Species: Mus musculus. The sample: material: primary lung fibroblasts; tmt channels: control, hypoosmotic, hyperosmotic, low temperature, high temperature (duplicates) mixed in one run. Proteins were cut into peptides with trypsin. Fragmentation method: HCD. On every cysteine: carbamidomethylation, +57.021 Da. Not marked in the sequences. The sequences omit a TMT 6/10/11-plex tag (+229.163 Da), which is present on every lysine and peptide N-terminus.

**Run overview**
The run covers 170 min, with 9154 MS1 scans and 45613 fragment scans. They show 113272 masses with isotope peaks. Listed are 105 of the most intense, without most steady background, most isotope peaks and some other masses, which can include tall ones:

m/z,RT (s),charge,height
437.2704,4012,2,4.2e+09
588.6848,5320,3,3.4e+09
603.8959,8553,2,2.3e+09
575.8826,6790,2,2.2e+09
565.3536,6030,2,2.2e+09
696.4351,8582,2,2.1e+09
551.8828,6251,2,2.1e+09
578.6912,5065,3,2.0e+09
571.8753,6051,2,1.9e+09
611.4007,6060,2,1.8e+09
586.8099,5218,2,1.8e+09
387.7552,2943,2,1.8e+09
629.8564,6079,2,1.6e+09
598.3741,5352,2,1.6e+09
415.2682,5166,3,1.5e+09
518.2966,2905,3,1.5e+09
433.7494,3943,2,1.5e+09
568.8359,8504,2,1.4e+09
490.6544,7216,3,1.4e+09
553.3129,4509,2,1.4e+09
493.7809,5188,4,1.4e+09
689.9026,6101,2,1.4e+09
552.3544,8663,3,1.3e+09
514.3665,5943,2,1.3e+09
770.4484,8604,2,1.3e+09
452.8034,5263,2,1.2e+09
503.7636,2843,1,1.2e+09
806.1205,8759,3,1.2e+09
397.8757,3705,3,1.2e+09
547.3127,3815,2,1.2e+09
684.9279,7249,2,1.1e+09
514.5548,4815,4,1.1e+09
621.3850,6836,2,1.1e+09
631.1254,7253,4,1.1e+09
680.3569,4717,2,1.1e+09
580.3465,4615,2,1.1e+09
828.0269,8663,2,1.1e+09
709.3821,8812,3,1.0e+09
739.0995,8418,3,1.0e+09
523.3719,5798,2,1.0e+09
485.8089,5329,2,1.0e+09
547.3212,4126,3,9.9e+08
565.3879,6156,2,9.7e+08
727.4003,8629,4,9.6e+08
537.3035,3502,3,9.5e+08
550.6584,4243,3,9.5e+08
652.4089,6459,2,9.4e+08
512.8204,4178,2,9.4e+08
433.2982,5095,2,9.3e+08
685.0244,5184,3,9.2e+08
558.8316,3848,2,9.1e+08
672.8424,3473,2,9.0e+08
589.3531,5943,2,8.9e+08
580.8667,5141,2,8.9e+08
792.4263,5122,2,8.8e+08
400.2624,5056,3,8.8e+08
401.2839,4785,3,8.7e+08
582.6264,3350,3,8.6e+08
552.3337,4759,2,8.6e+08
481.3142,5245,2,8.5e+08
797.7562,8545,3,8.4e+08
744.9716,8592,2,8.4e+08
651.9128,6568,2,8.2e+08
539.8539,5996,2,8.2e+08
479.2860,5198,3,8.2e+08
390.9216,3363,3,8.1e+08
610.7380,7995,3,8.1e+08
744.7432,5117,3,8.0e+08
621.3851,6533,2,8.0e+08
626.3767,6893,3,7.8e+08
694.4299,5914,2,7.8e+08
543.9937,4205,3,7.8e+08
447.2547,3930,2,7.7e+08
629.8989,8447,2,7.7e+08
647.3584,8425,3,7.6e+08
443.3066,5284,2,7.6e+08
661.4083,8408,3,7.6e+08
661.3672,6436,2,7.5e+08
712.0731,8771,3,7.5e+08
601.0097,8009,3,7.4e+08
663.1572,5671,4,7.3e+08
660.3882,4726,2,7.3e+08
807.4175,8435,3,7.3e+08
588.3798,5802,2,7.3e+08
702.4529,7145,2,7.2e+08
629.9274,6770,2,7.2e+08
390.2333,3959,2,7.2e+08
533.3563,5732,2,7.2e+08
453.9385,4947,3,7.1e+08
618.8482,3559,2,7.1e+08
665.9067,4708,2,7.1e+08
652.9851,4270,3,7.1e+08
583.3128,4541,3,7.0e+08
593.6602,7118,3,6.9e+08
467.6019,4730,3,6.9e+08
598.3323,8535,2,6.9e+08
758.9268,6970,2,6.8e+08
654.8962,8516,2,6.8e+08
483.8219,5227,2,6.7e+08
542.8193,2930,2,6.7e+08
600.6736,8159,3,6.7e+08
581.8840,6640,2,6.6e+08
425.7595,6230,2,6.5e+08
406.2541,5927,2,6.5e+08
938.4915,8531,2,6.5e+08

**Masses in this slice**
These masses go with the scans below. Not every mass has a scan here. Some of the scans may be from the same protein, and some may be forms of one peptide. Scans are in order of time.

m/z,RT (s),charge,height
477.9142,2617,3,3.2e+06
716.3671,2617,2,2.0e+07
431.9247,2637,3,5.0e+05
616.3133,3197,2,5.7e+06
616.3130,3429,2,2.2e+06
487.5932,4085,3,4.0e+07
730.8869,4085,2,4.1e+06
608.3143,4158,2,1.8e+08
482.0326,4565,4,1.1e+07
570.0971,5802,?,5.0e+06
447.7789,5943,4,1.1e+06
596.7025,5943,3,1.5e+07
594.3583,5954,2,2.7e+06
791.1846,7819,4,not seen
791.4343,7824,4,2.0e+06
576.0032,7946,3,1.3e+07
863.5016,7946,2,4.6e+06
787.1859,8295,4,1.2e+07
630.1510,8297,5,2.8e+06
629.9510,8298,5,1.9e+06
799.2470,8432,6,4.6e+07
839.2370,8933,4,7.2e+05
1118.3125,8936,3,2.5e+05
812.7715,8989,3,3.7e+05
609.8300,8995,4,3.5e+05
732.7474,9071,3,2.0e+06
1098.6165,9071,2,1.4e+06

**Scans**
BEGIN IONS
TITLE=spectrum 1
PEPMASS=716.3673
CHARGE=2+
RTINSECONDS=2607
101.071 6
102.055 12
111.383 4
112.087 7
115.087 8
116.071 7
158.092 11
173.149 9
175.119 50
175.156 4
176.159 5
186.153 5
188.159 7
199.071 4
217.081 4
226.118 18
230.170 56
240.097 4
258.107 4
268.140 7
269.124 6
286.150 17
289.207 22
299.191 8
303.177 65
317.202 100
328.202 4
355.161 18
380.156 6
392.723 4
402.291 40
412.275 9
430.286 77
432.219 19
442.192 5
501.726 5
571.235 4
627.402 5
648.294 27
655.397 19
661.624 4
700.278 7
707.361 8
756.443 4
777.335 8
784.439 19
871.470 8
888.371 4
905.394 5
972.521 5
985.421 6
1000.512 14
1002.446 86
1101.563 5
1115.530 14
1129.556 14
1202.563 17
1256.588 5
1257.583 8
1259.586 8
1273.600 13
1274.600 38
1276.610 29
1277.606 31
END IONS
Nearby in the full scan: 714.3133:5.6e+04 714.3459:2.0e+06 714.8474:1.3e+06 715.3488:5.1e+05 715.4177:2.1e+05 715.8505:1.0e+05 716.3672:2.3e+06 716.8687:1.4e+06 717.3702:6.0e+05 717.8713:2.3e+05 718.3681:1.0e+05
Assigned peaks: 175.119 -> y1, 303.177 -> y2, 432.219 -> y3, 648.294 -> y5, 777.335 -> y6, 905.394 -> y7, 1002.446 -> y8, 501.726 -> y8^2, 1115.530 -> y9, 317.202 -> b1, 430.286 -> b2, 655.397 -> b4, 784.439 -> b5, 871.470 -> b6, 1000.512 -> b7, 1129.556 -> b8, 158.092 -> y1-NH3, 286.150 -> y2-NH3, 888.371 -> y7-NH3, 985.421 -> y8-NH3, 412.275 -> b2-H2O, 289.207 -> a1, 402.291 -> a2, 627.402 -> a4, 756.443 -> a5, 972.521 -> a7, 1101.563 -> a8, 707.361 -> p-H2O^2, 199.071 -> ES-H2O internal, 217.081 -> ES internal, 226.118 -> PQ internal, 240.097 -> QE-H2O internal, 258.107 -> QE internal, 355.161 -> PQE internal, 442.192 -> PQES internal, 571.235 -> PQESE internal, 700.278 -> PQESEE internal, 101.071 -> imm(Q), 102.055 -> imm(E), 112.087 -> imm(R-NH3), 230.170 -> cleaved tag
Proposed sequence: SLPQESEEQR
Conf.: 0.99
Source protein: DDRGK domain-containing protein 1 (Ddrgk1, Q80WW9)

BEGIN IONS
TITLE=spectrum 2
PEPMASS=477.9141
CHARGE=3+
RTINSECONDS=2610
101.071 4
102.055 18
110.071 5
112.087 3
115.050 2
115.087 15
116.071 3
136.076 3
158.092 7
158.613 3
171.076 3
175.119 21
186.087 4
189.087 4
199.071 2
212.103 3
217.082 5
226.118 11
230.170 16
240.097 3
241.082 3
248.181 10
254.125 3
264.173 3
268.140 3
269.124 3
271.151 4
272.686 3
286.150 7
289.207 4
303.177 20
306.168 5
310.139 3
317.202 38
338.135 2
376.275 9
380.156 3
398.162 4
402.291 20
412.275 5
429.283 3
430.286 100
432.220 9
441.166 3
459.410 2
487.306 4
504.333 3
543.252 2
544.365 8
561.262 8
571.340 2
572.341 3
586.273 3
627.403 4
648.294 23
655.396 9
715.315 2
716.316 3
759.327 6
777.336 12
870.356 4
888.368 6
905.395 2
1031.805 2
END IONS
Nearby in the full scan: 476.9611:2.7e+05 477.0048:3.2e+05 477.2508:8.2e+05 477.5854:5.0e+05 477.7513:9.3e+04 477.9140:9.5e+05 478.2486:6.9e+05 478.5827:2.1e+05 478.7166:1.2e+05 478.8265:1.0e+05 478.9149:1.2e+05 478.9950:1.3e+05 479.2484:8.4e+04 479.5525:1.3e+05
The same neutral mass as scan 1, in a different charge state and at about the same time. Shared peaks include scan 1's b2, b4, y1, y2, y3, y5, y6 and y7.
Assigned peaks: 175.119 -> y1, 303.177 -> y2, 432.220 -> y3, 561.262 -> y4, 648.294 -> y5, 777.336 -> y6, 905.395 -> y7, 317.202 -> b1, 430.286 -> b2, 655.396 -> b4, 158.092 -> y1-NH3, 286.150 -> y2-NH3, 543.252 -> y4-H2O, 759.327 -> y6-H2O, 888.368 -> y7-NH3, 412.275 -> b2-H2O, 289.207 -> a1, 402.291 -> a2, 627.403 -> a4, 189.087 -> ES-CO internal, 199.071 -> ES-H2O internal, 217.082 -> ES internal, 226.118 -> PQ internal, 101.071 -> imm(Q), 102.055 -> imm(E), 112.087 -> imm(R-NH3), 230.170 -> cleaved tag
Proposed sequence: SLPQESEEQR
Conf.: 0.99
Source protein: DDRGK domain-containing protein 1 (Ddrgk1, Q80WW9)

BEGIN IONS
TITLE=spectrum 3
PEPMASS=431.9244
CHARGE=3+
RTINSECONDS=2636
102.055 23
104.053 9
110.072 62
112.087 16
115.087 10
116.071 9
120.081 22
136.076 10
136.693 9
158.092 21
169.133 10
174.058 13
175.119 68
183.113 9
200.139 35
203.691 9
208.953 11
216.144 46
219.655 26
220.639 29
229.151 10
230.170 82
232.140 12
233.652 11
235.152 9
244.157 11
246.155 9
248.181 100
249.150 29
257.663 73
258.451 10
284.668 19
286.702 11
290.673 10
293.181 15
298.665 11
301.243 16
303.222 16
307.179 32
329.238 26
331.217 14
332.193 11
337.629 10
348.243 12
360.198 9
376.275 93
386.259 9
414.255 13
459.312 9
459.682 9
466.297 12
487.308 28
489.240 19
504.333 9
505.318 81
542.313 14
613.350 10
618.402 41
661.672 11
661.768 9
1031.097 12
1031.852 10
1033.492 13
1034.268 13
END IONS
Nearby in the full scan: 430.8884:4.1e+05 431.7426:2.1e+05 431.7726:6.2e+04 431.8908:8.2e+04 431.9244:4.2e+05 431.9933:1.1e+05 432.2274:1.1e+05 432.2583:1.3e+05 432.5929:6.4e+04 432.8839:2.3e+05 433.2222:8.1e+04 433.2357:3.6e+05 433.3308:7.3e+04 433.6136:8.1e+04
Assigned peaks: none
Proposed sequence: unassigned

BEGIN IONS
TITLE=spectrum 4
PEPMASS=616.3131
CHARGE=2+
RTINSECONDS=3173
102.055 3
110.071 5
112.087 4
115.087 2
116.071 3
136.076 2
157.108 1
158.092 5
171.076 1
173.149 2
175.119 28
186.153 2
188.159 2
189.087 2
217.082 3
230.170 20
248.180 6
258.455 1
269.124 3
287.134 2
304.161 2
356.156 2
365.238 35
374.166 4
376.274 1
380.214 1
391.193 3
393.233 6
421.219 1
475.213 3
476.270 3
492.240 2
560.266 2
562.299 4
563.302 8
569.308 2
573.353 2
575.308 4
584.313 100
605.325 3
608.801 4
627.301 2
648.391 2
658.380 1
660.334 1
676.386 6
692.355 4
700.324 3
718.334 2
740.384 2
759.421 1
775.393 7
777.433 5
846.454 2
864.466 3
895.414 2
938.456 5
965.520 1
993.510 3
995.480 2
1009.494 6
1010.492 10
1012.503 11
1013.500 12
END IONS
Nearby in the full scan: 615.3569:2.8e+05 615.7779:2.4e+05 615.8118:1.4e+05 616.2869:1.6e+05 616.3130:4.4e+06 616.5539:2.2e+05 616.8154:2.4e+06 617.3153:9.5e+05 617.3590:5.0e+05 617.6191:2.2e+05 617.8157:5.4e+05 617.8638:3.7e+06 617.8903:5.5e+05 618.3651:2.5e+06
Assigned peaks: 175.119 -> y1, 304.161 -> y2, 391.193 -> y3, 492.240 -> y4, 605.325 -> y5, 692.355 -> y6, 393.233 -> b1, 627.301 -> b3, 740.384 -> b4, 157.108 -> y1-H2O, 158.092 -> y1-NH3, 287.134 -> y2-NH3, 374.166 -> y3-NH3, 475.213 -> y4-NH3, 775.393 -> y7-CH4SO, 476.270 -> b2-CH4SO, 563.302 -> b3-CH4SO, 676.386 -> b4-CH4SO, 777.433 -> b5-CH4SO, 864.466 -> b6-CH4SO, 993.510 -> b7-CH4SO, 365.238 -> a1, 584.313 -> p-CH4SO^2, 102.055 -> imm(E), 112.087 -> imm(R-NH3), 136.076 -> imm(Y), 230.170 -> cleaved tag
Proposed sequence: YM[Oxidation]SITSER
Conf.: 0.99
Source protein: EGF-containing fibulin-like extracellular matrix protein 2 (Efemp2, Q9WVJ9)

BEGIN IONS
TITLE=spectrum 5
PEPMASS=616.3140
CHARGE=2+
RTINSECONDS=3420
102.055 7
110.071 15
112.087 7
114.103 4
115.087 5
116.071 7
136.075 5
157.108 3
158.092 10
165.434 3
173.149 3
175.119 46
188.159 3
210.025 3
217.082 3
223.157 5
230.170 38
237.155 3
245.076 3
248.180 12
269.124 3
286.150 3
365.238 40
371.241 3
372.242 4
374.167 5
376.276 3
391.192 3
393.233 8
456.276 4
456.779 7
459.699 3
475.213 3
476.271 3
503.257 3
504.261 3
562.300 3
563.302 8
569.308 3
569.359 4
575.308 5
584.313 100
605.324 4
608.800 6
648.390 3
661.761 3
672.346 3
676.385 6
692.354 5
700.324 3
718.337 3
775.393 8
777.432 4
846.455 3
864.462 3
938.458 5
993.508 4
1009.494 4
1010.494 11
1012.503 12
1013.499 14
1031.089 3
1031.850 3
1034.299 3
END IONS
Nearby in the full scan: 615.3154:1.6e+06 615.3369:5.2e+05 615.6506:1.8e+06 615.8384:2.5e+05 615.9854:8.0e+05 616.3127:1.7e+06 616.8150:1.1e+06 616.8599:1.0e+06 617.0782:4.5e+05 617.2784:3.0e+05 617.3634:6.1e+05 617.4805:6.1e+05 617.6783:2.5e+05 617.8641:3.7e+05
Same precursor as scan 4, but 4 min later. Shared peaks include that scan's b1, y1, y3, y5 and y6.
Assigned peaks: 175.119 -> y1, 391.192 -> y3, 605.324 -> y5, 692.354 -> y6, 393.233 -> b1, 157.108 -> y1-H2O, 158.092 -> y1-NH3, 286.150 -> y2-H2O, 374.167 -> y3-NH3, 475.213 -> y4-NH3, 775.393 -> y7-CH4SO, 476.271 -> b2-CH4SO, 563.302 -> b3-CH4SO, 676.385 -> b4-CH4SO, 777.432 -> b5-CH4SO, 864.462 -> b6-CH4SO, 993.508 -> b7-CH4SO, 365.238 -> a1, 584.313 -> p-CH4SO^2, 102.055 -> imm(E), 112.087 -> imm(R-NH3), 136.075 -> imm(Y), 230.170 -> cleaved tag
Proposed sequence: YM[Oxidation]SITSER
Conf.: 0.99
Source protein: EGF-containing fibulin-like extracellular matrix protein 2 (Efemp2, Q9WVJ9)

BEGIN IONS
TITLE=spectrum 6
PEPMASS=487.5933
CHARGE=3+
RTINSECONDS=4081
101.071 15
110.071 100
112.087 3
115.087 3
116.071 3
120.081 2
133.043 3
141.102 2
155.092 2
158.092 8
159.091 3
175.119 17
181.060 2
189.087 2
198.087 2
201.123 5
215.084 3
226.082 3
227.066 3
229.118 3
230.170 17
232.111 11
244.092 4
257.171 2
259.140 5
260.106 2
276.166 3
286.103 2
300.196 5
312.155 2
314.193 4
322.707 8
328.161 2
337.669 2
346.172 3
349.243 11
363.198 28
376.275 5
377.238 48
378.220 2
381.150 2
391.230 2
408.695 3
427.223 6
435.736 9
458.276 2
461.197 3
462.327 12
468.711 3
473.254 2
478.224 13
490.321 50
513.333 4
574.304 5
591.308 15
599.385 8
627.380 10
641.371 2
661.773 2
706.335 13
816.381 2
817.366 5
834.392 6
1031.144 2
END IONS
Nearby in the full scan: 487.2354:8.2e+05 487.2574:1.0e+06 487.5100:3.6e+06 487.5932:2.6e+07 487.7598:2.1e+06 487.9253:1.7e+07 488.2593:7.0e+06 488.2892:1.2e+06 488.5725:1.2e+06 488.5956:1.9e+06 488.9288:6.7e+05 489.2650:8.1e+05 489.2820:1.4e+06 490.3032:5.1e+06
Assigned peaks: 175.119 -> y1, 276.166 -> y2, 363.198 -> y3, 478.224 -> y4, 591.308 -> y5, 706.335 -> y6, 834.392 -> y7, 377.238 -> b1, 490.321 -> b2, 627.380 -> b3, 314.193 -> b3^2, 378.220 -> b4^2, 435.736 -> b5^2, 158.092 -> y1-NH3, 259.140 -> y2-NH3, 346.172 -> y3-NH3, 461.197 -> y4-NH3, 816.381 -> y7-H2O, 817.366 -> y7-NH3, 408.695 -> y7-H2O^2, 427.223 -> b5-NH3^2, 349.243 -> a1, 462.327 -> a2, 599.385 -> a3, 189.087 -> ST internal, 201.123 -> DI-CO internal, 229.118 -> DI internal, 244.092 -> QD internal, 381.150 -> HQD internal, 101.071 -> imm(Q), 110.071 -> imm(H), 112.087 -> imm(R-NH3), 120.081 -> imm(F), 230.170 -> cleaved tag
Proposed sequence: FLHQDIDSTR
Conf.: 0.99
Source protein: Cation-independent mannose-6-phosphate receptor (Igf2r, Q07113)

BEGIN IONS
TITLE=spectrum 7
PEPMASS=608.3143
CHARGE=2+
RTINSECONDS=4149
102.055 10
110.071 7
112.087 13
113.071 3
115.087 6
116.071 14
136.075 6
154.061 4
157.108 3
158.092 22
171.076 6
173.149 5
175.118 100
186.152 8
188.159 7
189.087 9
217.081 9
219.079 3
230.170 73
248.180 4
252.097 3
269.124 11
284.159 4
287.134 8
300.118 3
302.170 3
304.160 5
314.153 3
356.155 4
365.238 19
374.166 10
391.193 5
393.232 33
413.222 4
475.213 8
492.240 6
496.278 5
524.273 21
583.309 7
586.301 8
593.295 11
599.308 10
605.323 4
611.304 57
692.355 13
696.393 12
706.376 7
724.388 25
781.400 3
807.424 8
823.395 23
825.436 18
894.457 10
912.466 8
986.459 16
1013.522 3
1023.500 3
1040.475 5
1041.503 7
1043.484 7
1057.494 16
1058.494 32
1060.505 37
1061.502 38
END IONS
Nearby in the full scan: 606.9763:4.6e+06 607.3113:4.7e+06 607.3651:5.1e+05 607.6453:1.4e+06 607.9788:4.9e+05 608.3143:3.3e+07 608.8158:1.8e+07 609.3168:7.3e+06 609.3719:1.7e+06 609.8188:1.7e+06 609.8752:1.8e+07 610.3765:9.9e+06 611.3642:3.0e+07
Relative to scan 4, this peptide measures about 16.00 Da lighter. The peaks in common include scan 4's b1, y1, y2, y3, y4, y5 and y6. Shifted by that mass: scan 4's b3 to 611.304, b4 to 724.388.
Assigned peaks: 175.118 -> y1, 304.160 -> y2, 391.193 -> y3, 492.240 -> y4, 605.323 -> y5, 692.355 -> y6, 823.395 -> y7, 393.232 -> b1, 524.273 -> b2, 611.304 -> b3, 724.388 -> b4, 825.436 -> b5, 912.466 -> b6, 1041.503 -> b7, 157.108 -> y1-H2O, 158.092 -> y1-NH3, 287.134 -> y2-NH3, 374.166 -> y3-NH3, 475.213 -> y4-NH3, 593.295 -> b3-H2O, 706.376 -> b4-H2O, 807.424 -> b5-H2O, 894.457 -> b6-H2O, 1023.500 -> b7-H2O, 365.238 -> a1, 496.278 -> a2, 583.309 -> a3, 696.393 -> a4, 599.308 -> p-H2O^2, 171.076 -> TS-H2O internal, 189.087 -> TS internal, 217.081 -> SE internal, 219.079 -> MS internal, 284.159 -> SIT-H2O internal, 302.170 -> SIT internal, 102.055 -> imm(E), 112.087 -> imm(R-NH3), 136.075 -> imm(Y), 230.170 -> cleaved tag
Proposed sequence: YMSITSER
Conf.: 0.99
Source protein: EGF-containing fibulin-like extracellular matrix protein 2 (Efemp2, Q9WVJ9)

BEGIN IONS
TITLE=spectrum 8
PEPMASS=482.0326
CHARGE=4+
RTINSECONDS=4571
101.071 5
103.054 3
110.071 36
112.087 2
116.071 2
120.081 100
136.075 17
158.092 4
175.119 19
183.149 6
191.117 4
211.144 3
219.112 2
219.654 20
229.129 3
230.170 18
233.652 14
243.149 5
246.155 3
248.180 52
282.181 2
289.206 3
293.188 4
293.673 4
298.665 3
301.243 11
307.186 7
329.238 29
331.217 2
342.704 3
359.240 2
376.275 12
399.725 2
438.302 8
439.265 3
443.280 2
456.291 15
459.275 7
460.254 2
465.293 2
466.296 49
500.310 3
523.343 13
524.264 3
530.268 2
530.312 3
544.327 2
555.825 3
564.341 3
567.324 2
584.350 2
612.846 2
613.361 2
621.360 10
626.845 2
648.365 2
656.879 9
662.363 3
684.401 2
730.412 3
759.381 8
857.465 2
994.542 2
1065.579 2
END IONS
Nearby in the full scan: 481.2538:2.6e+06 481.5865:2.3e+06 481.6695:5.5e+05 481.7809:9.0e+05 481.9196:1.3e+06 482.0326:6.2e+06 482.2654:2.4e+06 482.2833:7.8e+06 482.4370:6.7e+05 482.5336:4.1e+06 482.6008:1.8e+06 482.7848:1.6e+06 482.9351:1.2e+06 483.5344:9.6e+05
Assigned peaks: 175.119 -> y1, 246.155 -> y2, 456.291 -> y4, 500.310 -> y6^2, 564.341 -> y7^2, 656.879 -> y9^2, 331.217 -> b1, 613.361 -> b4, 158.092 -> y1-NH3, 229.129 -> y2-NH3, 439.265 -> y4-NH3, 555.825 -> y7-NH3^2, 648.365 -> y9-NH3^2, 101.071 -> imm(Q), 112.087 -> imm(R-NH3), 230.170 -> cleaved tag
Proposed sequence: TPGQNAQKWIPAR
Conf.: 0.80
Alternatives: TPGQNAQKWPIAR, 0.05
The order of two neighbouring residues is in doubt.
Source protein: Eukaryotic translation initiation factor 4 gamma 2 (Eif4g2, Q62448), if the peptide is right

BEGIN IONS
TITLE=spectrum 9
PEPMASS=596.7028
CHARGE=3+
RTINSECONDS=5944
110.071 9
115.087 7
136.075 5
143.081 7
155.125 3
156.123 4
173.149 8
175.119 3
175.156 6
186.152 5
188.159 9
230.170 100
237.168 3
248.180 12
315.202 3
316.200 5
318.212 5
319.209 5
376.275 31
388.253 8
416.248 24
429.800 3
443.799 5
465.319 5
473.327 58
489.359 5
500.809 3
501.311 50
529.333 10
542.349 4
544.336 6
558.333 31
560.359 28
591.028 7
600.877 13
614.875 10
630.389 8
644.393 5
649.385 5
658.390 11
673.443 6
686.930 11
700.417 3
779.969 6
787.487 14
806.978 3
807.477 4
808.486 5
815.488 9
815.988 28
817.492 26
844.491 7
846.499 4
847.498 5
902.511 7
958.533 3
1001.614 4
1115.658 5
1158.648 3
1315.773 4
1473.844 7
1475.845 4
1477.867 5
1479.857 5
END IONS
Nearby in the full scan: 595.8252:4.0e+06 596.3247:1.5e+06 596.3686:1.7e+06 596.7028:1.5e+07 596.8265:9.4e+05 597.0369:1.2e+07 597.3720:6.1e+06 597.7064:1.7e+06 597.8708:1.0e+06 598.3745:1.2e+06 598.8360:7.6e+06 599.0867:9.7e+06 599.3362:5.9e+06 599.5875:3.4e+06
Assigned peaks: 376.275 -> y1, 473.327 -> y2, 237.168 -> y2^2, 560.359 -> y3, 673.443 -> y4, 787.487 -> y5, 902.511 -> y6, 630.389 -> y7^2, 686.930 -> y8^2, 416.248 -> b1, 529.333 -> b2, 443.799 -> b3^2, 1001.614 -> b4, 501.311 -> b4^2, 1115.658 -> b5, 558.333 -> b5^2, 614.875 -> b6^2, 1315.773 -> b7, 658.390 -> b7^2, 542.349 -> y3-H2O, 649.385 -> b7-H2O^2, 388.253 -> a1, 591.028 -> p-NH3^3, 700.417 -> IKDN internal, 230.170 -> cleaved tag
Proposed sequence: WIKDNISPK
Conf.: 0.99
Source protein: Eukaryotic translation initiation factor 4 gamma 2 (Eif4g2, Q62448)

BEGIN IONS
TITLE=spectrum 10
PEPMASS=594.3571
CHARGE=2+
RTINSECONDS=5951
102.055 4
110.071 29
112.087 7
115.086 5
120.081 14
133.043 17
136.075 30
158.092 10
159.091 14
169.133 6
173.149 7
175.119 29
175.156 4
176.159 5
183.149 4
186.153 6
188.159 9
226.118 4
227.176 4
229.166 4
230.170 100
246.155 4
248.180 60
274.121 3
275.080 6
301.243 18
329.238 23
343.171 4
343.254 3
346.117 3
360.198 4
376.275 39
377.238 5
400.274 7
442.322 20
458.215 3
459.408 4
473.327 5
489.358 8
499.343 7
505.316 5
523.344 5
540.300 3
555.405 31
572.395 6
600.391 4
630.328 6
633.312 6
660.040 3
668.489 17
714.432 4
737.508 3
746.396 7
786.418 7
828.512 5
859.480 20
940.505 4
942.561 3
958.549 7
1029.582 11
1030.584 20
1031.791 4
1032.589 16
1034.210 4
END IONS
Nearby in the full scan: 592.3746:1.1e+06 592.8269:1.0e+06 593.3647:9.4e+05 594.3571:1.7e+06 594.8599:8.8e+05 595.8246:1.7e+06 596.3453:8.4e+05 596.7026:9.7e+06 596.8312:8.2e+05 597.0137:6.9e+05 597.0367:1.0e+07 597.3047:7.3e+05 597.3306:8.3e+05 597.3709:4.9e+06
Assigned peaks: 175.119 -> y1, 246.155 -> y2, 360.198 -> y3, 633.312 -> y5, 746.396 -> y6, 859.480 -> y7, 329.238 -> b1, 442.322 -> b2, 555.405 -> b3, 668.489 -> b4, 828.512 -> b5, 942.561 -> b6, 158.092 -> y1-NH3, 343.171 -> y3-NH3, 301.243 -> a1, 346.117 -> CNA internal, 112.087 -> imm(R-NH3), 133.043 -> imm(C(cam)), 230.170 -> cleaved tag
Proposed sequence: VLLLCNAR
Conf.: 0.99
Source protein: 85/88 kDa calcium-independent phospholipase A2 (Pla2g6, P97819)

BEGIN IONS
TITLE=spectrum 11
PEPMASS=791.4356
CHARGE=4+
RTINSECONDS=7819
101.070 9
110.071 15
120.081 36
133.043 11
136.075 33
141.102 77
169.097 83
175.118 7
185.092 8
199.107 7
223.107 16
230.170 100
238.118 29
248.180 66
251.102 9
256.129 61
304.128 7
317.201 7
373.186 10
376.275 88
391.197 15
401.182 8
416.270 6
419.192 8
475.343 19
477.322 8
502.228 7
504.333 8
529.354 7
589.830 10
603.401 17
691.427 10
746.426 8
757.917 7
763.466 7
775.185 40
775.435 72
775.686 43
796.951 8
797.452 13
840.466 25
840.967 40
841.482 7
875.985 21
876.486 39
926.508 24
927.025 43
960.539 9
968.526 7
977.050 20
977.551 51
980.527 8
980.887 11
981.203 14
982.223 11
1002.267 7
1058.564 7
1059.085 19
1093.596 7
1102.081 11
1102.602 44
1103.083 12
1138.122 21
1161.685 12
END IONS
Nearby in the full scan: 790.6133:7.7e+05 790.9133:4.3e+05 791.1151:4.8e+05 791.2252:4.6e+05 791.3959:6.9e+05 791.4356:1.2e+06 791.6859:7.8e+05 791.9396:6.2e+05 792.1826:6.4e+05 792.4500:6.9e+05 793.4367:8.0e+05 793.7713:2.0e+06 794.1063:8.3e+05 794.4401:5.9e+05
Assigned peaks: 376.275 -> y1, 1161.685 -> y8, 317.201 -> b1, 416.270 -> b2, 529.354 -> b3, 589.830 -> b8^2, 775.185 -> p-CH4SO^4, 120.081 -> imm(F), 133.043 -> imm(C(cam)), 230.170 -> cleaved tag, 775.435 -> p-CH4SO^4 iso1, 775.686 -> p-CH4SO^4 iso2
Proposed sequence: SVISFVCRPEAGPTNRPM[Oxidation]LISLDK at M+1
Conf.: 0.45
Alternatives: SVISFVCRPEAGPTNRP[Oxidation]MLISLDK at M+1, 0.10; SVISFVCRP[Oxidation]EAGPTNRPMLISLDK at M+1, 0.05; SVISFVCRPEAGP[Oxidation]TNRPMLISLDK at M+1, 0.05
Same sequence; the site is what is uncertain.
Source protein: Cation-independent mannose-6-phosphate receptor (Igf2r, Q07113), if the peptide is right

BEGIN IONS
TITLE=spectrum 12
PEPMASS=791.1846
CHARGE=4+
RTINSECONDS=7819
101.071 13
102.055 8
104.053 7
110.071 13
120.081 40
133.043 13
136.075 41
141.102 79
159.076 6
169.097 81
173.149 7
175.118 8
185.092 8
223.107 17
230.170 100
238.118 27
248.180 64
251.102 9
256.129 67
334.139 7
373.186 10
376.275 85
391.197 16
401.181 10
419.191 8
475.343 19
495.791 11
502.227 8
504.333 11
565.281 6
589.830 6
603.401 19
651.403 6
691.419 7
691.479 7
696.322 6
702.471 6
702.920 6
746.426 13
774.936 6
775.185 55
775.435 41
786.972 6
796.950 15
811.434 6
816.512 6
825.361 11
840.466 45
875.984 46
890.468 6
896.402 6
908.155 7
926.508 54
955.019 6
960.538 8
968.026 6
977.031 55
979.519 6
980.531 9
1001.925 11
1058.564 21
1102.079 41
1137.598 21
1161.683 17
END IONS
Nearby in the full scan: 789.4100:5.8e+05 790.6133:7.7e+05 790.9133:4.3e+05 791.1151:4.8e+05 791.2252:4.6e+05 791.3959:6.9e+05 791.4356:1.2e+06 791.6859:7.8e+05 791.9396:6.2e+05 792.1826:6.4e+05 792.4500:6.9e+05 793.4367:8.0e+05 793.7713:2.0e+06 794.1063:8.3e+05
Assigned peaks: 376.275 -> y1, 691.419 -> y4, 1161.683 -> y8, 589.830 -> b8^2, 775.185 -> p-CH4SO^4, 102.055 -> imm(E), 104.053 -> imm(M), 120.081 -> imm(F), 133.043 -> imm(C(cam)), 230.170 -> cleaved tag, 775.435 -> p-CH4SO^4 iso1
Proposed sequence: SVISFVCRPEAGPTNRPM[Oxidation]LISLDK
Conf.: 0.60
Source protein: Cation-independent mannose-6-phosphate receptor (Igf2r, Q07113), if the peptide is right

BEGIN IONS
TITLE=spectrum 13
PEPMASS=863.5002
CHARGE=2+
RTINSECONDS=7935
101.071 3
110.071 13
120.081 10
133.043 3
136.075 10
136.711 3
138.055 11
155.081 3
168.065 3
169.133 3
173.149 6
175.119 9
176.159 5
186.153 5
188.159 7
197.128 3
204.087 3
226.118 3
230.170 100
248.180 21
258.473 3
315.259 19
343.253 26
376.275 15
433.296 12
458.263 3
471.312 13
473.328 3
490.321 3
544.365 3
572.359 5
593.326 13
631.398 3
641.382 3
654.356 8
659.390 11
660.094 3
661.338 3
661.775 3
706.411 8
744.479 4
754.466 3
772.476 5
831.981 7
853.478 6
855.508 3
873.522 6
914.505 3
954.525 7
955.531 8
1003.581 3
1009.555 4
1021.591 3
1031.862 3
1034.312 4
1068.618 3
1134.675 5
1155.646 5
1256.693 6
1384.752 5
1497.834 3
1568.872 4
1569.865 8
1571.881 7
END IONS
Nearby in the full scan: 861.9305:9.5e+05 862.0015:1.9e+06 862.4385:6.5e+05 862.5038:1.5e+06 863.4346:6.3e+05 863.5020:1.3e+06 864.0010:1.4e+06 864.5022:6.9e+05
Assigned peaks: 376.275 -> y1, 433.296 -> y2, 593.326 -> y3, 706.411 -> y4, 853.478 -> y5, 954.525 -> y6, 343.253 -> b1, 471.312 -> b2, 572.359 -> b3, 659.390 -> b4, 772.476 -> b5, 873.522 -> b6, 641.382 -> b4-H2O, 754.466 -> b5-H2O, 855.508 -> b6-H2O, 315.259 -> a1, 544.365 -> a3, 631.398 -> a4, 744.479 -> a5, 101.071 -> imm(Q), 120.081 -> imm(F), 133.043 -> imm(C(cam)), 230.170 -> cleaved tag, 955.531 -> y6 iso1
Proposed sequence: IQTSITFLCGK
Conf.: 0.99
Source protein: Cation-independent mannose-6-phosphate receptor (Igf2r, Q07113)

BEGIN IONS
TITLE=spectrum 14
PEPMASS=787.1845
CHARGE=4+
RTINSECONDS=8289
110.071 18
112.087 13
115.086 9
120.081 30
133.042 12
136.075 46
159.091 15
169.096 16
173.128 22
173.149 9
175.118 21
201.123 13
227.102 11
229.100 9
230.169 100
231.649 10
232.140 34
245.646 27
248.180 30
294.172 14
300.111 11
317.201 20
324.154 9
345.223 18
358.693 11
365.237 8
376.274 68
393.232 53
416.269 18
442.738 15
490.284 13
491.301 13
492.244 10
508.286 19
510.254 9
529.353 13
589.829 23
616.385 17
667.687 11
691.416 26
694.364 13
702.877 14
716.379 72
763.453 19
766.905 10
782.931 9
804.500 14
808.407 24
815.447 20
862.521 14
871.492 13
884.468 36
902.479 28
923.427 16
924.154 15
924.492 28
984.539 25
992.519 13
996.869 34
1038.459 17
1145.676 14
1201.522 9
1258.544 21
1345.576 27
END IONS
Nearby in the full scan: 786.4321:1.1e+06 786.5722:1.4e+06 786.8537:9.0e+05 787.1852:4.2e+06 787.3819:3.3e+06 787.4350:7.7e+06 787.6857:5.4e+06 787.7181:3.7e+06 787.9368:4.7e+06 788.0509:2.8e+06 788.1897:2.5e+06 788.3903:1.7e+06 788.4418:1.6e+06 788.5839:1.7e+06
Assigned peaks: 376.274 -> y1, 491.301 -> y2, 691.416 -> y4, 804.500 -> y5, 1145.676 -> y8, 871.492 -> y14^2, 984.539 -> y16^2, 317.201 -> b1, 416.269 -> b2, 529.353 -> b3, 616.385 -> b4, 763.453 -> b5, 862.521 -> b6, 589.829 -> b8^2, 702.877 -> b10^2, 766.905 -> b12^2, 667.687 -> b16^3, 924.154 -> b23^3, 694.364 -> b10-NH3^2, 992.519 -> b16-NH3^2, 782.931 -> p-NH3^4, 112.087 -> imm(R-NH3), 120.081 -> imm(F), 133.042 -> imm(C(cam)), 230.169 -> cleaved tag, 924.492 -> b23^3 iso1
Proposed sequence: SVISFVCRPEAGPTNRPMLISLDK
Conf.: 0.99
Source protein: Cation-independent mannose-6-phosphate receptor (Igf2r, Q07113)
Apparently also in the isolation window: YPPEVSISGYDDNWYLGR, charge 3, m/z 787.38; its peaks: 175.118 -> y1, 232.140 -> y2, 345.223 -> y3, 490.284 -> b2, 508.286 -> y4, 716.379 -> b4, 808.407 -> y6, 815.447 -> b5, 902.479 -> b6, 1038.459 -> y8, 1201.522 -> y9, 1258.544 -> y10, 1345.576 -> y11

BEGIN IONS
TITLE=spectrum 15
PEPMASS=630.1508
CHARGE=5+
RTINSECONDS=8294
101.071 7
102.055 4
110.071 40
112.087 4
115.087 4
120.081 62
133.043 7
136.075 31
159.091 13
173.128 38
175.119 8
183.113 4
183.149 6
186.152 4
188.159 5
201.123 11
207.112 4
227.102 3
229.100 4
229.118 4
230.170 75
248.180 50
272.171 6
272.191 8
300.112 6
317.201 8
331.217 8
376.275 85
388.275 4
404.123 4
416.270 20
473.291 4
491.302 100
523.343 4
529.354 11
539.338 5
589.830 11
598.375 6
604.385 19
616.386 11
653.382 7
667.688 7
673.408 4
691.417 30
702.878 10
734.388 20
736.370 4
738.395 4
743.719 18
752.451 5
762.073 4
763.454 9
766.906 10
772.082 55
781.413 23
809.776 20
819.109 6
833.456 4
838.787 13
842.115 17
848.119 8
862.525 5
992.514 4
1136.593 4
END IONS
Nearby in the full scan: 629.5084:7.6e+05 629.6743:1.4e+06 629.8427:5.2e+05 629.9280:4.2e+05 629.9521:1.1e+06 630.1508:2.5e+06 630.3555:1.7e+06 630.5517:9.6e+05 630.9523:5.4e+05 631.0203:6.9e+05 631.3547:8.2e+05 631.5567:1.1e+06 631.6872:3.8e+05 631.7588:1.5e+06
Assigned peaks: 376.275 -> y1, 491.302 -> y2, 604.385 -> y3, 691.417 -> y4, 762.073 -> y18^3, 317.201 -> b1, 416.270 -> b2, 529.354 -> b3, 616.386 -> b4, 763.454 -> b5, 862.525 -> b6, 589.830 -> b8^2, 702.878 -> b10^2, 738.395 -> b11^2, 766.906 -> b12^2, 667.688 -> b16^3, 743.719 -> b18^3, 781.413 -> b19^3, 819.109 -> b20^3, 848.119 -> b21^3, 473.291 -> y2-H2O, 673.408 -> y4-H2O, 598.375 -> b4-H2O, 992.514 -> b16-NH3^2, 388.275 -> a2, 173.128 -> IS-CO internal, 183.113 -> IS-H2O internal, 201.123 -> IS internal, 227.102 -> PE internal, 229.100 -> PM internal, 229.118 -> LD internal, 102.055 -> imm(E), 112.087 -> imm(R-NH3), 120.081 -> imm(F), 133.043 -> imm(C(cam)), 230.170 -> cleaved tag
Proposed sequence: SVISFVCRPEAGPTNRPMLISLDK at M+1
Conf.: 0.98
Source protein: Cation-independent mannose-6-phosphate receptor (Igf2r, Q07113)

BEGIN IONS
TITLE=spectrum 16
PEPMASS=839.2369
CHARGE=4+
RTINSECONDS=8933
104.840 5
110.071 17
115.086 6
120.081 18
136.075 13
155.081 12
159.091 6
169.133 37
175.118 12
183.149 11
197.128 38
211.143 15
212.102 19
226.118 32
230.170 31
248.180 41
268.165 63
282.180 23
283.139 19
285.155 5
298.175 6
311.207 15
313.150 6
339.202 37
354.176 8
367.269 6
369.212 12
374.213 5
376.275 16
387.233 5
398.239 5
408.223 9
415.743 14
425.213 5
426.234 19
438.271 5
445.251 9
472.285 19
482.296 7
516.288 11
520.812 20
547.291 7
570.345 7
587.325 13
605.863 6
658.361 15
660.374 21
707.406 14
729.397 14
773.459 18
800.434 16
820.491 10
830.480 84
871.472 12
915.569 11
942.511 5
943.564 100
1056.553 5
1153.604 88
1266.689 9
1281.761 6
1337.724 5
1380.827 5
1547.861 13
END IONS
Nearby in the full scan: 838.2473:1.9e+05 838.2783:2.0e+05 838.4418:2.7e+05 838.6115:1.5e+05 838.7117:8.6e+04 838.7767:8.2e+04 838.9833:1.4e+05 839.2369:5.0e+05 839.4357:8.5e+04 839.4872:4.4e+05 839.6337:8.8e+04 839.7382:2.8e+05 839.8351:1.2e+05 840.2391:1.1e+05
Assigned peaks: 175.118 -> y1, 374.213 -> y4, 445.251 -> y5, 516.288 -> y6, 587.325 -> y7, 658.361 -> y8, 729.397 -> y9, 800.434 -> y10, 871.472 -> y11, 942.511 -> y12, 1056.553 -> y13, 1153.604 -> y14, 1266.689 -> y15, 1337.724 -> y16, 1547.861 -> y18, 547.291 -> b3, 660.374 -> b4, 773.459 -> b5, 830.480 -> b6, 943.564 -> b7, 1281.761 -> b11, 1380.827 -> b12, 915.569 -> a7, 155.081 -> PG internal, 169.133 -> PV-CO internal, 183.149 -> LP-CO internal, 197.128 -> PV internal, 211.143 -> LP internal, 212.102 -> PN internal, 226.118 -> PGA internal, 268.165 -> GLP internal, 282.180 -> PLA internal, 283.139 -> PNA internal, 285.155 -> AAAA internal, 298.175 -> LSP internal, 339.202 -> PVAA internal, 354.176 -> PNAA internal, 369.212 -> ALSP internal, 425.213 -> PNAAA internal, 426.234 -> PGALS internal, 438.271 -> PVAAV internal, 230.170 -> cleaved tag
Proposed sequence: ETSLLGLPVAAVPGALSPLAIPNAAAAAAAAAAGR at M+1
Conf.: 0.99
Source protein: Polypyrimidine tract binding protein 2 (Ptbp2, A0A0G2JFV8)

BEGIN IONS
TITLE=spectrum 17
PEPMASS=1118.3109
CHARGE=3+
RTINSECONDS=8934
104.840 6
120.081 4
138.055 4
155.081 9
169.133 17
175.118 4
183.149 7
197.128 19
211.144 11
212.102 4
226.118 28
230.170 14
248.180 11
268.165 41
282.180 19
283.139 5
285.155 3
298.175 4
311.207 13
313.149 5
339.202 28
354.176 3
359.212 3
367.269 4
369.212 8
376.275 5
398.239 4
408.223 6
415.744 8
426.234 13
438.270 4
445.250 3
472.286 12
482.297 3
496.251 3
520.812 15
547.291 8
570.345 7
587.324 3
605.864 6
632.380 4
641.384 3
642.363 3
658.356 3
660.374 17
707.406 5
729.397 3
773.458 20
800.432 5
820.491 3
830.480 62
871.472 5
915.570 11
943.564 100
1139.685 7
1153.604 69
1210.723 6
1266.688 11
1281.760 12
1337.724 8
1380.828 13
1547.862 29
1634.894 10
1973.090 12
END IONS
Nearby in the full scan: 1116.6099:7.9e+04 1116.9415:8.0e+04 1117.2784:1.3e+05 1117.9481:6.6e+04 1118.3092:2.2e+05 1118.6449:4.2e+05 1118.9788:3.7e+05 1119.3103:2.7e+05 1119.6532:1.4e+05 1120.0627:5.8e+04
Assigned peaks: 175.118 -> y1, 445.250 -> y5, 587.324 -> y7, 658.356 -> y8, 729.397 -> y9, 800.432 -> y10, 871.472 -> y11, 1153.604 -> y14, 1266.688 -> y15, 1337.724 -> y16, 1547.862 -> y18, 1634.894 -> y19, 1973.090 -> y23, 359.212 -> b1, 547.291 -> b3, 660.374 -> b4, 773.458 -> b5, 830.480 -> b6, 943.564 -> b7, 1139.685 -> b9, 1210.723 -> b10, 1281.760 -> b11, 1380.828 -> b12, 642.363 -> b4-H2O, 632.380 -> a4, 915.570 -> a7, 155.081 -> PG internal, 169.133 -> PV-CO internal, 183.149 -> LP-CO internal, 197.128 -> PV internal, 211.144 -> LP internal, 212.102 -> PN internal, 226.118 -> PGA internal, 268.165 -> GLP internal, 282.180 -> PLA internal, 283.139 -> PNA internal, 285.155 -> AAAA internal, 298.175 -> LSP internal, 339.202 -> PVAA internal, 354.176 -> PNAA internal, 369.212 -> ALSP internal, 426.234 -> PGALS internal, 438.270 -> PVAAV internal, 496.251 -> PNAAAA internal, 230.170 -> cleaved tag
Proposed sequence: ETSLLGLPVAAVPGALSPLAIPNAAAAAAAAAAGR
Conf.: 0.99
Source protein: Polypyrimidine tract binding protein 2 (Ptbp2, A0A0G2JFV8)

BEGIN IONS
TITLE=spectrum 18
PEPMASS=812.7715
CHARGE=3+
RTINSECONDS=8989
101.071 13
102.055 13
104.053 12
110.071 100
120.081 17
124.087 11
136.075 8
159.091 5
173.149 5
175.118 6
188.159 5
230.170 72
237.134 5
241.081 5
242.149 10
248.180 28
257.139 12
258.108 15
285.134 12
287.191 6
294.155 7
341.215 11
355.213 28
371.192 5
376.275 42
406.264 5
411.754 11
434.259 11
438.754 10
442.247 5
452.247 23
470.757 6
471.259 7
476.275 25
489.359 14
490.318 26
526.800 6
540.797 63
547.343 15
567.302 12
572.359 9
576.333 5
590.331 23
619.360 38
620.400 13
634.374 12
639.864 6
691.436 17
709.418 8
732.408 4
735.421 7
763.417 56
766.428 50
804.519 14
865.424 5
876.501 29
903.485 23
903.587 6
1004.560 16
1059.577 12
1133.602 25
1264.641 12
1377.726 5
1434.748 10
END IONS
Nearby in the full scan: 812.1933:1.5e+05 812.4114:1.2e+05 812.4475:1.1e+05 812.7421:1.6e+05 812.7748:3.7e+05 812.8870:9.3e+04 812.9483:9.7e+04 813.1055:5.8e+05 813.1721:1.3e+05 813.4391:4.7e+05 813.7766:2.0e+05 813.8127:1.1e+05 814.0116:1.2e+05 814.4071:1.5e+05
Assigned peaks: 376.275 -> y1, 490.318 -> y2, 619.360 -> y3, 766.428 -> y4, 903.485 -> y5, 452.247 -> y5^2, 1059.577 -> y7, 287.191 -> b1, 434.259 -> b2, 547.343 -> b3, 634.374 -> b4, 763.417 -> b5, 876.501 -> b6, 1004.560 -> b7, 1133.602 -> b8, 1264.641 -> b9, 1377.726 -> b10, 1434.748 -> b11, 406.264 -> a2, 735.421 -> a5, 237.134 -> VH internal, 242.149 -> LQ internal, 257.139 -> HF-CO internal, 258.108 -> QE internal, 285.134 -> HF internal, 294.155 -> GVH internal, 371.192 -> ELQ internal, 101.071 -> imm(Q), 102.055 -> imm(E), 104.053 -> imm(M), 110.071 -> imm(H), 120.081 -> imm(F), 230.170 -> cleaved tag
Proposed sequence: GFLSELQEMLGVHFENK
Conf.: 0.99
Source protein: NIF3-like protein 1 (Nif3l1, Q9EQ80)

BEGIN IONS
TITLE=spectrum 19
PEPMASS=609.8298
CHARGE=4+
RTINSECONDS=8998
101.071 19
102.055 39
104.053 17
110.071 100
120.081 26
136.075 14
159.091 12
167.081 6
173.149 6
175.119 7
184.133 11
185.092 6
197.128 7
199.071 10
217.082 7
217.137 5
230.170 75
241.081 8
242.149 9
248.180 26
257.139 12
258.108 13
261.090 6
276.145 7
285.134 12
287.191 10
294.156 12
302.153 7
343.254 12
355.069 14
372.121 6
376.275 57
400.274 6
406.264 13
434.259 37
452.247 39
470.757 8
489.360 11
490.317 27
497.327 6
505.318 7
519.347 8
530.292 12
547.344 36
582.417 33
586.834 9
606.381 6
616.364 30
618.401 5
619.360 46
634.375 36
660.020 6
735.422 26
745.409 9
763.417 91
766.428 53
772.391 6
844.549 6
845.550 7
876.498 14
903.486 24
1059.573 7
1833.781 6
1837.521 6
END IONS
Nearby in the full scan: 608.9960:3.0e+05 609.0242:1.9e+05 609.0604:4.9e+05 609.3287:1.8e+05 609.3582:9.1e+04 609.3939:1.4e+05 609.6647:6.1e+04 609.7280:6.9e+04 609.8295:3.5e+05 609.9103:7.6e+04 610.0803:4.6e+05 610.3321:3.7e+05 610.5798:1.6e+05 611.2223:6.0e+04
The same neutral mass as scan 18, at another charge and at about the same time. Shared peaks include scan 18's b6, y1, y2, y3, y4, y5, y5^2 and y7.
Assigned peaks: 376.275 -> y1, 490.317 -> y2, 619.360 -> y3, 766.428 -> y4, 903.486 -> y5, 452.247 -> y5^2, 1059.573 -> y7, 530.292 -> y7^2, 586.834 -> y8^2, 287.191 -> b1, 434.259 -> b2, 547.344 -> b3, 634.375 -> b4, 763.417 -> b5, 876.498 -> b6, 772.391 -> y11-NH3^2, 616.364 -> b4-H2O, 745.409 -> b5-H2O, 406.264 -> a2, 519.347 -> a3, 606.381 -> a4, 735.422 -> a5, 199.071 -> SE-H2O internal, 217.082 -> SE internal, 242.149 -> LQ internal, 257.139 -> HF-CO internal, 258.108 -> QE internal, 261.090 -> EM internal, 285.134 -> HF internal, 294.156 -> GVH internal, 302.153 -> MLG internal, 101.071 -> imm(Q), 102.055 -> imm(E), 104.053 -> imm(M), 110.071 -> imm(H), 120.081 -> imm(F), 230.170 -> cleaved tag
Proposed sequence: GFLSELQEMLGVHFENK
Conf.: 0.99
Source protein: NIF3-like protein 1 (Nif3l1, Q9EQ80)

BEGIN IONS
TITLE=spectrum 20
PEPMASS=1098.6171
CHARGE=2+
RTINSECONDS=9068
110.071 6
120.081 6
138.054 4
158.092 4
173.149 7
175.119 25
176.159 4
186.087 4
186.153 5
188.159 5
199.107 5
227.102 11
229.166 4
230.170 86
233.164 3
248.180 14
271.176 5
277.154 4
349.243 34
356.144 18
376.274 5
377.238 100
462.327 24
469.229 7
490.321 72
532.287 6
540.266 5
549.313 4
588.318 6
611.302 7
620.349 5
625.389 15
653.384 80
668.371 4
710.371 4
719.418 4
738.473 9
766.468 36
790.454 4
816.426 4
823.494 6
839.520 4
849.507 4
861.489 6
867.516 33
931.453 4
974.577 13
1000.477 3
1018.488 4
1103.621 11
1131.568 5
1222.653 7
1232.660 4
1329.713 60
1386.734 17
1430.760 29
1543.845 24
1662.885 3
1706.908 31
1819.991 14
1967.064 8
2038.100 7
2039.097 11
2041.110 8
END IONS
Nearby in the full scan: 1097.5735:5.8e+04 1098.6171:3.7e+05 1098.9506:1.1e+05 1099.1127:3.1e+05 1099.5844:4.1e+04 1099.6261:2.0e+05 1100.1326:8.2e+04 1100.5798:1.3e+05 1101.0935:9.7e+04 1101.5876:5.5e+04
Assigned peaks: 175.119 -> y1, 549.313 -> y4, 620.349 -> y5, 719.418 -> y6, 790.454 -> y7, 861.489 -> y8, 974.577 -> y9, 1103.621 -> y10, 1232.660 -> y11, 1329.713 -> y12, 1430.760 -> y13, 1543.845 -> y14, 1706.908 -> y15, 1819.991 -> y16, 377.238 -> b1, 490.321 -> b2, 653.384 -> b3, 766.468 -> b4, 867.516 -> b5, 1222.653 -> b8, 158.092 -> y1-NH3, 271.176 -> y2-NH3, 532.287 -> y4-NH3, 849.507 -> b5-H2O, 349.243 -> a1, 462.327 -> a2, 625.389 -> a3, 738.473 -> a4, 839.520 -> a5, 186.087 -> AN internal, 199.107 -> TP internal, 227.102 -> PE internal, 277.154 -> IY internal, 356.144 -> PEE internal, 469.229 -> PEEL internal, 540.266 -> PEELA internal, 611.302 -> PEELAA internal, 120.081 -> imm(F), 230.170 -> cleaved tag
Proposed sequence: FIYITPEELAAVANFIR
Conf.: 0.99
Source protein: DDRGK domain-containing protein 1 (Ddrgk1, Q80WW9)

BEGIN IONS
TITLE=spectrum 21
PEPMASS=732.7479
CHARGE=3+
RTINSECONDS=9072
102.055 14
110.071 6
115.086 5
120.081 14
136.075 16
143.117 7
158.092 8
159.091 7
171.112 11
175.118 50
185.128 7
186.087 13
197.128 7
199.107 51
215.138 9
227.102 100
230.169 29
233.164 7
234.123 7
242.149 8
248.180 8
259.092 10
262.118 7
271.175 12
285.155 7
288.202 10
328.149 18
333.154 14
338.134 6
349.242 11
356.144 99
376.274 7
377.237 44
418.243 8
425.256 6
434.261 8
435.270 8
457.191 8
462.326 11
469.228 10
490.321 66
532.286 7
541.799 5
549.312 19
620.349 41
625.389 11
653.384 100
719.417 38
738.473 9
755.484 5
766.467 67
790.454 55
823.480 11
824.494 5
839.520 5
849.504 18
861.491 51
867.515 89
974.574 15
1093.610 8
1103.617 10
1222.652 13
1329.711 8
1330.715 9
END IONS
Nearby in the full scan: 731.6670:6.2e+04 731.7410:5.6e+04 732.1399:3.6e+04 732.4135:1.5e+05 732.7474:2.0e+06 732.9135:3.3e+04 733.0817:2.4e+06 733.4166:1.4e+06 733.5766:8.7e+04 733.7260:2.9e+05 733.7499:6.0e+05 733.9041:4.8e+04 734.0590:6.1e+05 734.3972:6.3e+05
Same neutral mass as scan 20, at another charge and at about the same time. The peaks in common include scan 20's y4, y5, y6, y7, y8, y9, y10 and y12.
Assigned peaks: 175.118 -> y1, 288.202 -> y2, 435.270 -> y3, 549.312 -> y4, 620.349 -> y5, 719.417 -> y6, 790.454 -> y7, 861.491 -> y8, 974.574 -> y9, 1103.617 -> y10, 1329.711 -> y12, 377.237 -> b1, 490.321 -> b2, 653.384 -> b3, 766.467 -> b4, 867.515 -> b5, 1093.610 -> b7, 1222.652 -> b8, 158.092 -> y1-NH3, 271.175 -> y2-NH3, 418.243 -> y3-NH3, 532.286 -> y4-NH3, 849.504 -> b5-H2O, 349.242 -> a1, 462.326 -> a2, 625.389 -> a3, 738.473 -> a4, 839.520 -> a5, 143.117 -> AV-CO internal, 171.112 -> AV internal, 185.128 -> LA internal, 186.087 -> AN internal, 197.128 -> IT-H2O internal, 199.107 -> TP internal, 215.138 -> IT internal, 227.102 -> PE internal, 234.123 -> NF-CO internal, 242.149 -> AAV internal, 259.092 -> EE internal, 262.118 -> NF internal, 285.155 -> VAN internal, 328.149 -> TPE internal, 333.154 -> ANF internal, 338.134 -> PEE-H2O internal, 356.144 -> PEE internal, 457.191 -> TPEE internal, 469.228 -> PEEL internal, 102.055 -> imm(E), 120.081 -> imm(F), 136.075 -> imm(Y), 230.169 -> cleaved tag, 1330.715 -> y12 iso1
Proposed sequence: FIYITPEELAAVANFIR
Conf.: 0.99
Source protein: DDRGK domain-containing protein 1 (Ddrgk1, Q80WW9)

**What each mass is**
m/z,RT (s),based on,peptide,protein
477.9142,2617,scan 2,SLPQESEEQR,Ddrgk1
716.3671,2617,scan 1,SLPQESEEQR,Ddrgk1
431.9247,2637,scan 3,no label,-
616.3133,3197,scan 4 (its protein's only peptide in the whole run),YM[Oxidation]SITSER,Efemp2 (rests on one peptide)
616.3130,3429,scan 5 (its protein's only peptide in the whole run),YM[Oxidation]SITSER,Efemp2 (rests on one peptide)
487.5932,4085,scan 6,FLHQDIDSTR,Igf2r
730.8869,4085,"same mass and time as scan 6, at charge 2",FLHQDIDSTR,Igf2r
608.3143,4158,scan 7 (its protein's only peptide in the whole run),YMSITSER,Efemp2 (rests on one peptide)
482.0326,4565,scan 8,TPGQNAQKWIPAR (uncertain),"Eif4g2, if the peptide is right"
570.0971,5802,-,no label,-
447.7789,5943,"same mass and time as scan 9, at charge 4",WIKDNISPK,Eif4g2
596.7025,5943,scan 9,WIKDNISPK,Eif4g2
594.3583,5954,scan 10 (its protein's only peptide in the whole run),VLLLCNAR,Pla2g6 (rests on one peptide)
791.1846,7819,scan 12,SVISFVCRPEAGPTNRPM[Oxidation]LISLDK (uncertain),"Igf2r, if the peptide is right"
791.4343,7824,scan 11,SVISFVCRPEAGPTNRPM[Oxidation]LISLDK at M+1 (only a guess),"Igf2r, if the peptide is right"
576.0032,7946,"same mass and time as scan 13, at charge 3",IQTSITFLCGK,Igf2r
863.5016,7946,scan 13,IQTSITFLCGK,Igf2r
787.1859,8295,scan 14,SVISFVCRPEAGPTNRPMLISLDK,Igf2r
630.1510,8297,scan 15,SVISFVCRPEAGPTNRPMLISLDK at M+1,Igf2r
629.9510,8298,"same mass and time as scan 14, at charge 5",SVISFVCRPEAGPTNRPMLISLDK,Igf2r
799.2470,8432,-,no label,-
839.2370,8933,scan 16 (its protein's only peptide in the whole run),ETSLLGLPVAAVPGALSPLAIPNAAAAAAAAAAGR at M+1,Ptbp2 (rests on one peptide)
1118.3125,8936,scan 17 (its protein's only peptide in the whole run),ETSLLGLPVAAVPGALSPLAIPNAAAAAAAAAAGR,Ptbp2 (rests on one peptide)
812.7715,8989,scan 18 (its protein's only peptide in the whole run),GFLSELQEMLGVHFENK,Nif3l1 (rests on one peptide)
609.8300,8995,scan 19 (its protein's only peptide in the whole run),GFLSELQEMLGVHFENK,Nif3l1 (rests on one peptide)
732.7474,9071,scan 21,FIYITPEELAAVANFIR,Ddrgk1
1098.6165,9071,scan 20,FIYITPEELAAVANFIR,Ddrgk1

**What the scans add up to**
- Scans 1, 2, 20 and 21: 2 peptides of DDRGK domain-containing protein 1 (Ddrgk1, Q80WW9). These scans cover residues 51-60 and 269-285 of its 315 residues.
- Scans 6, 13, 14 and 15: 3 peptides of Cation-independent mannose-6-phosphate receptor (Igf2r, Q07113). These scans cover residues 121-131, 1046-1055 and 1601-1624 of its 2483 residues. Scans 11 and 12 may belong here too.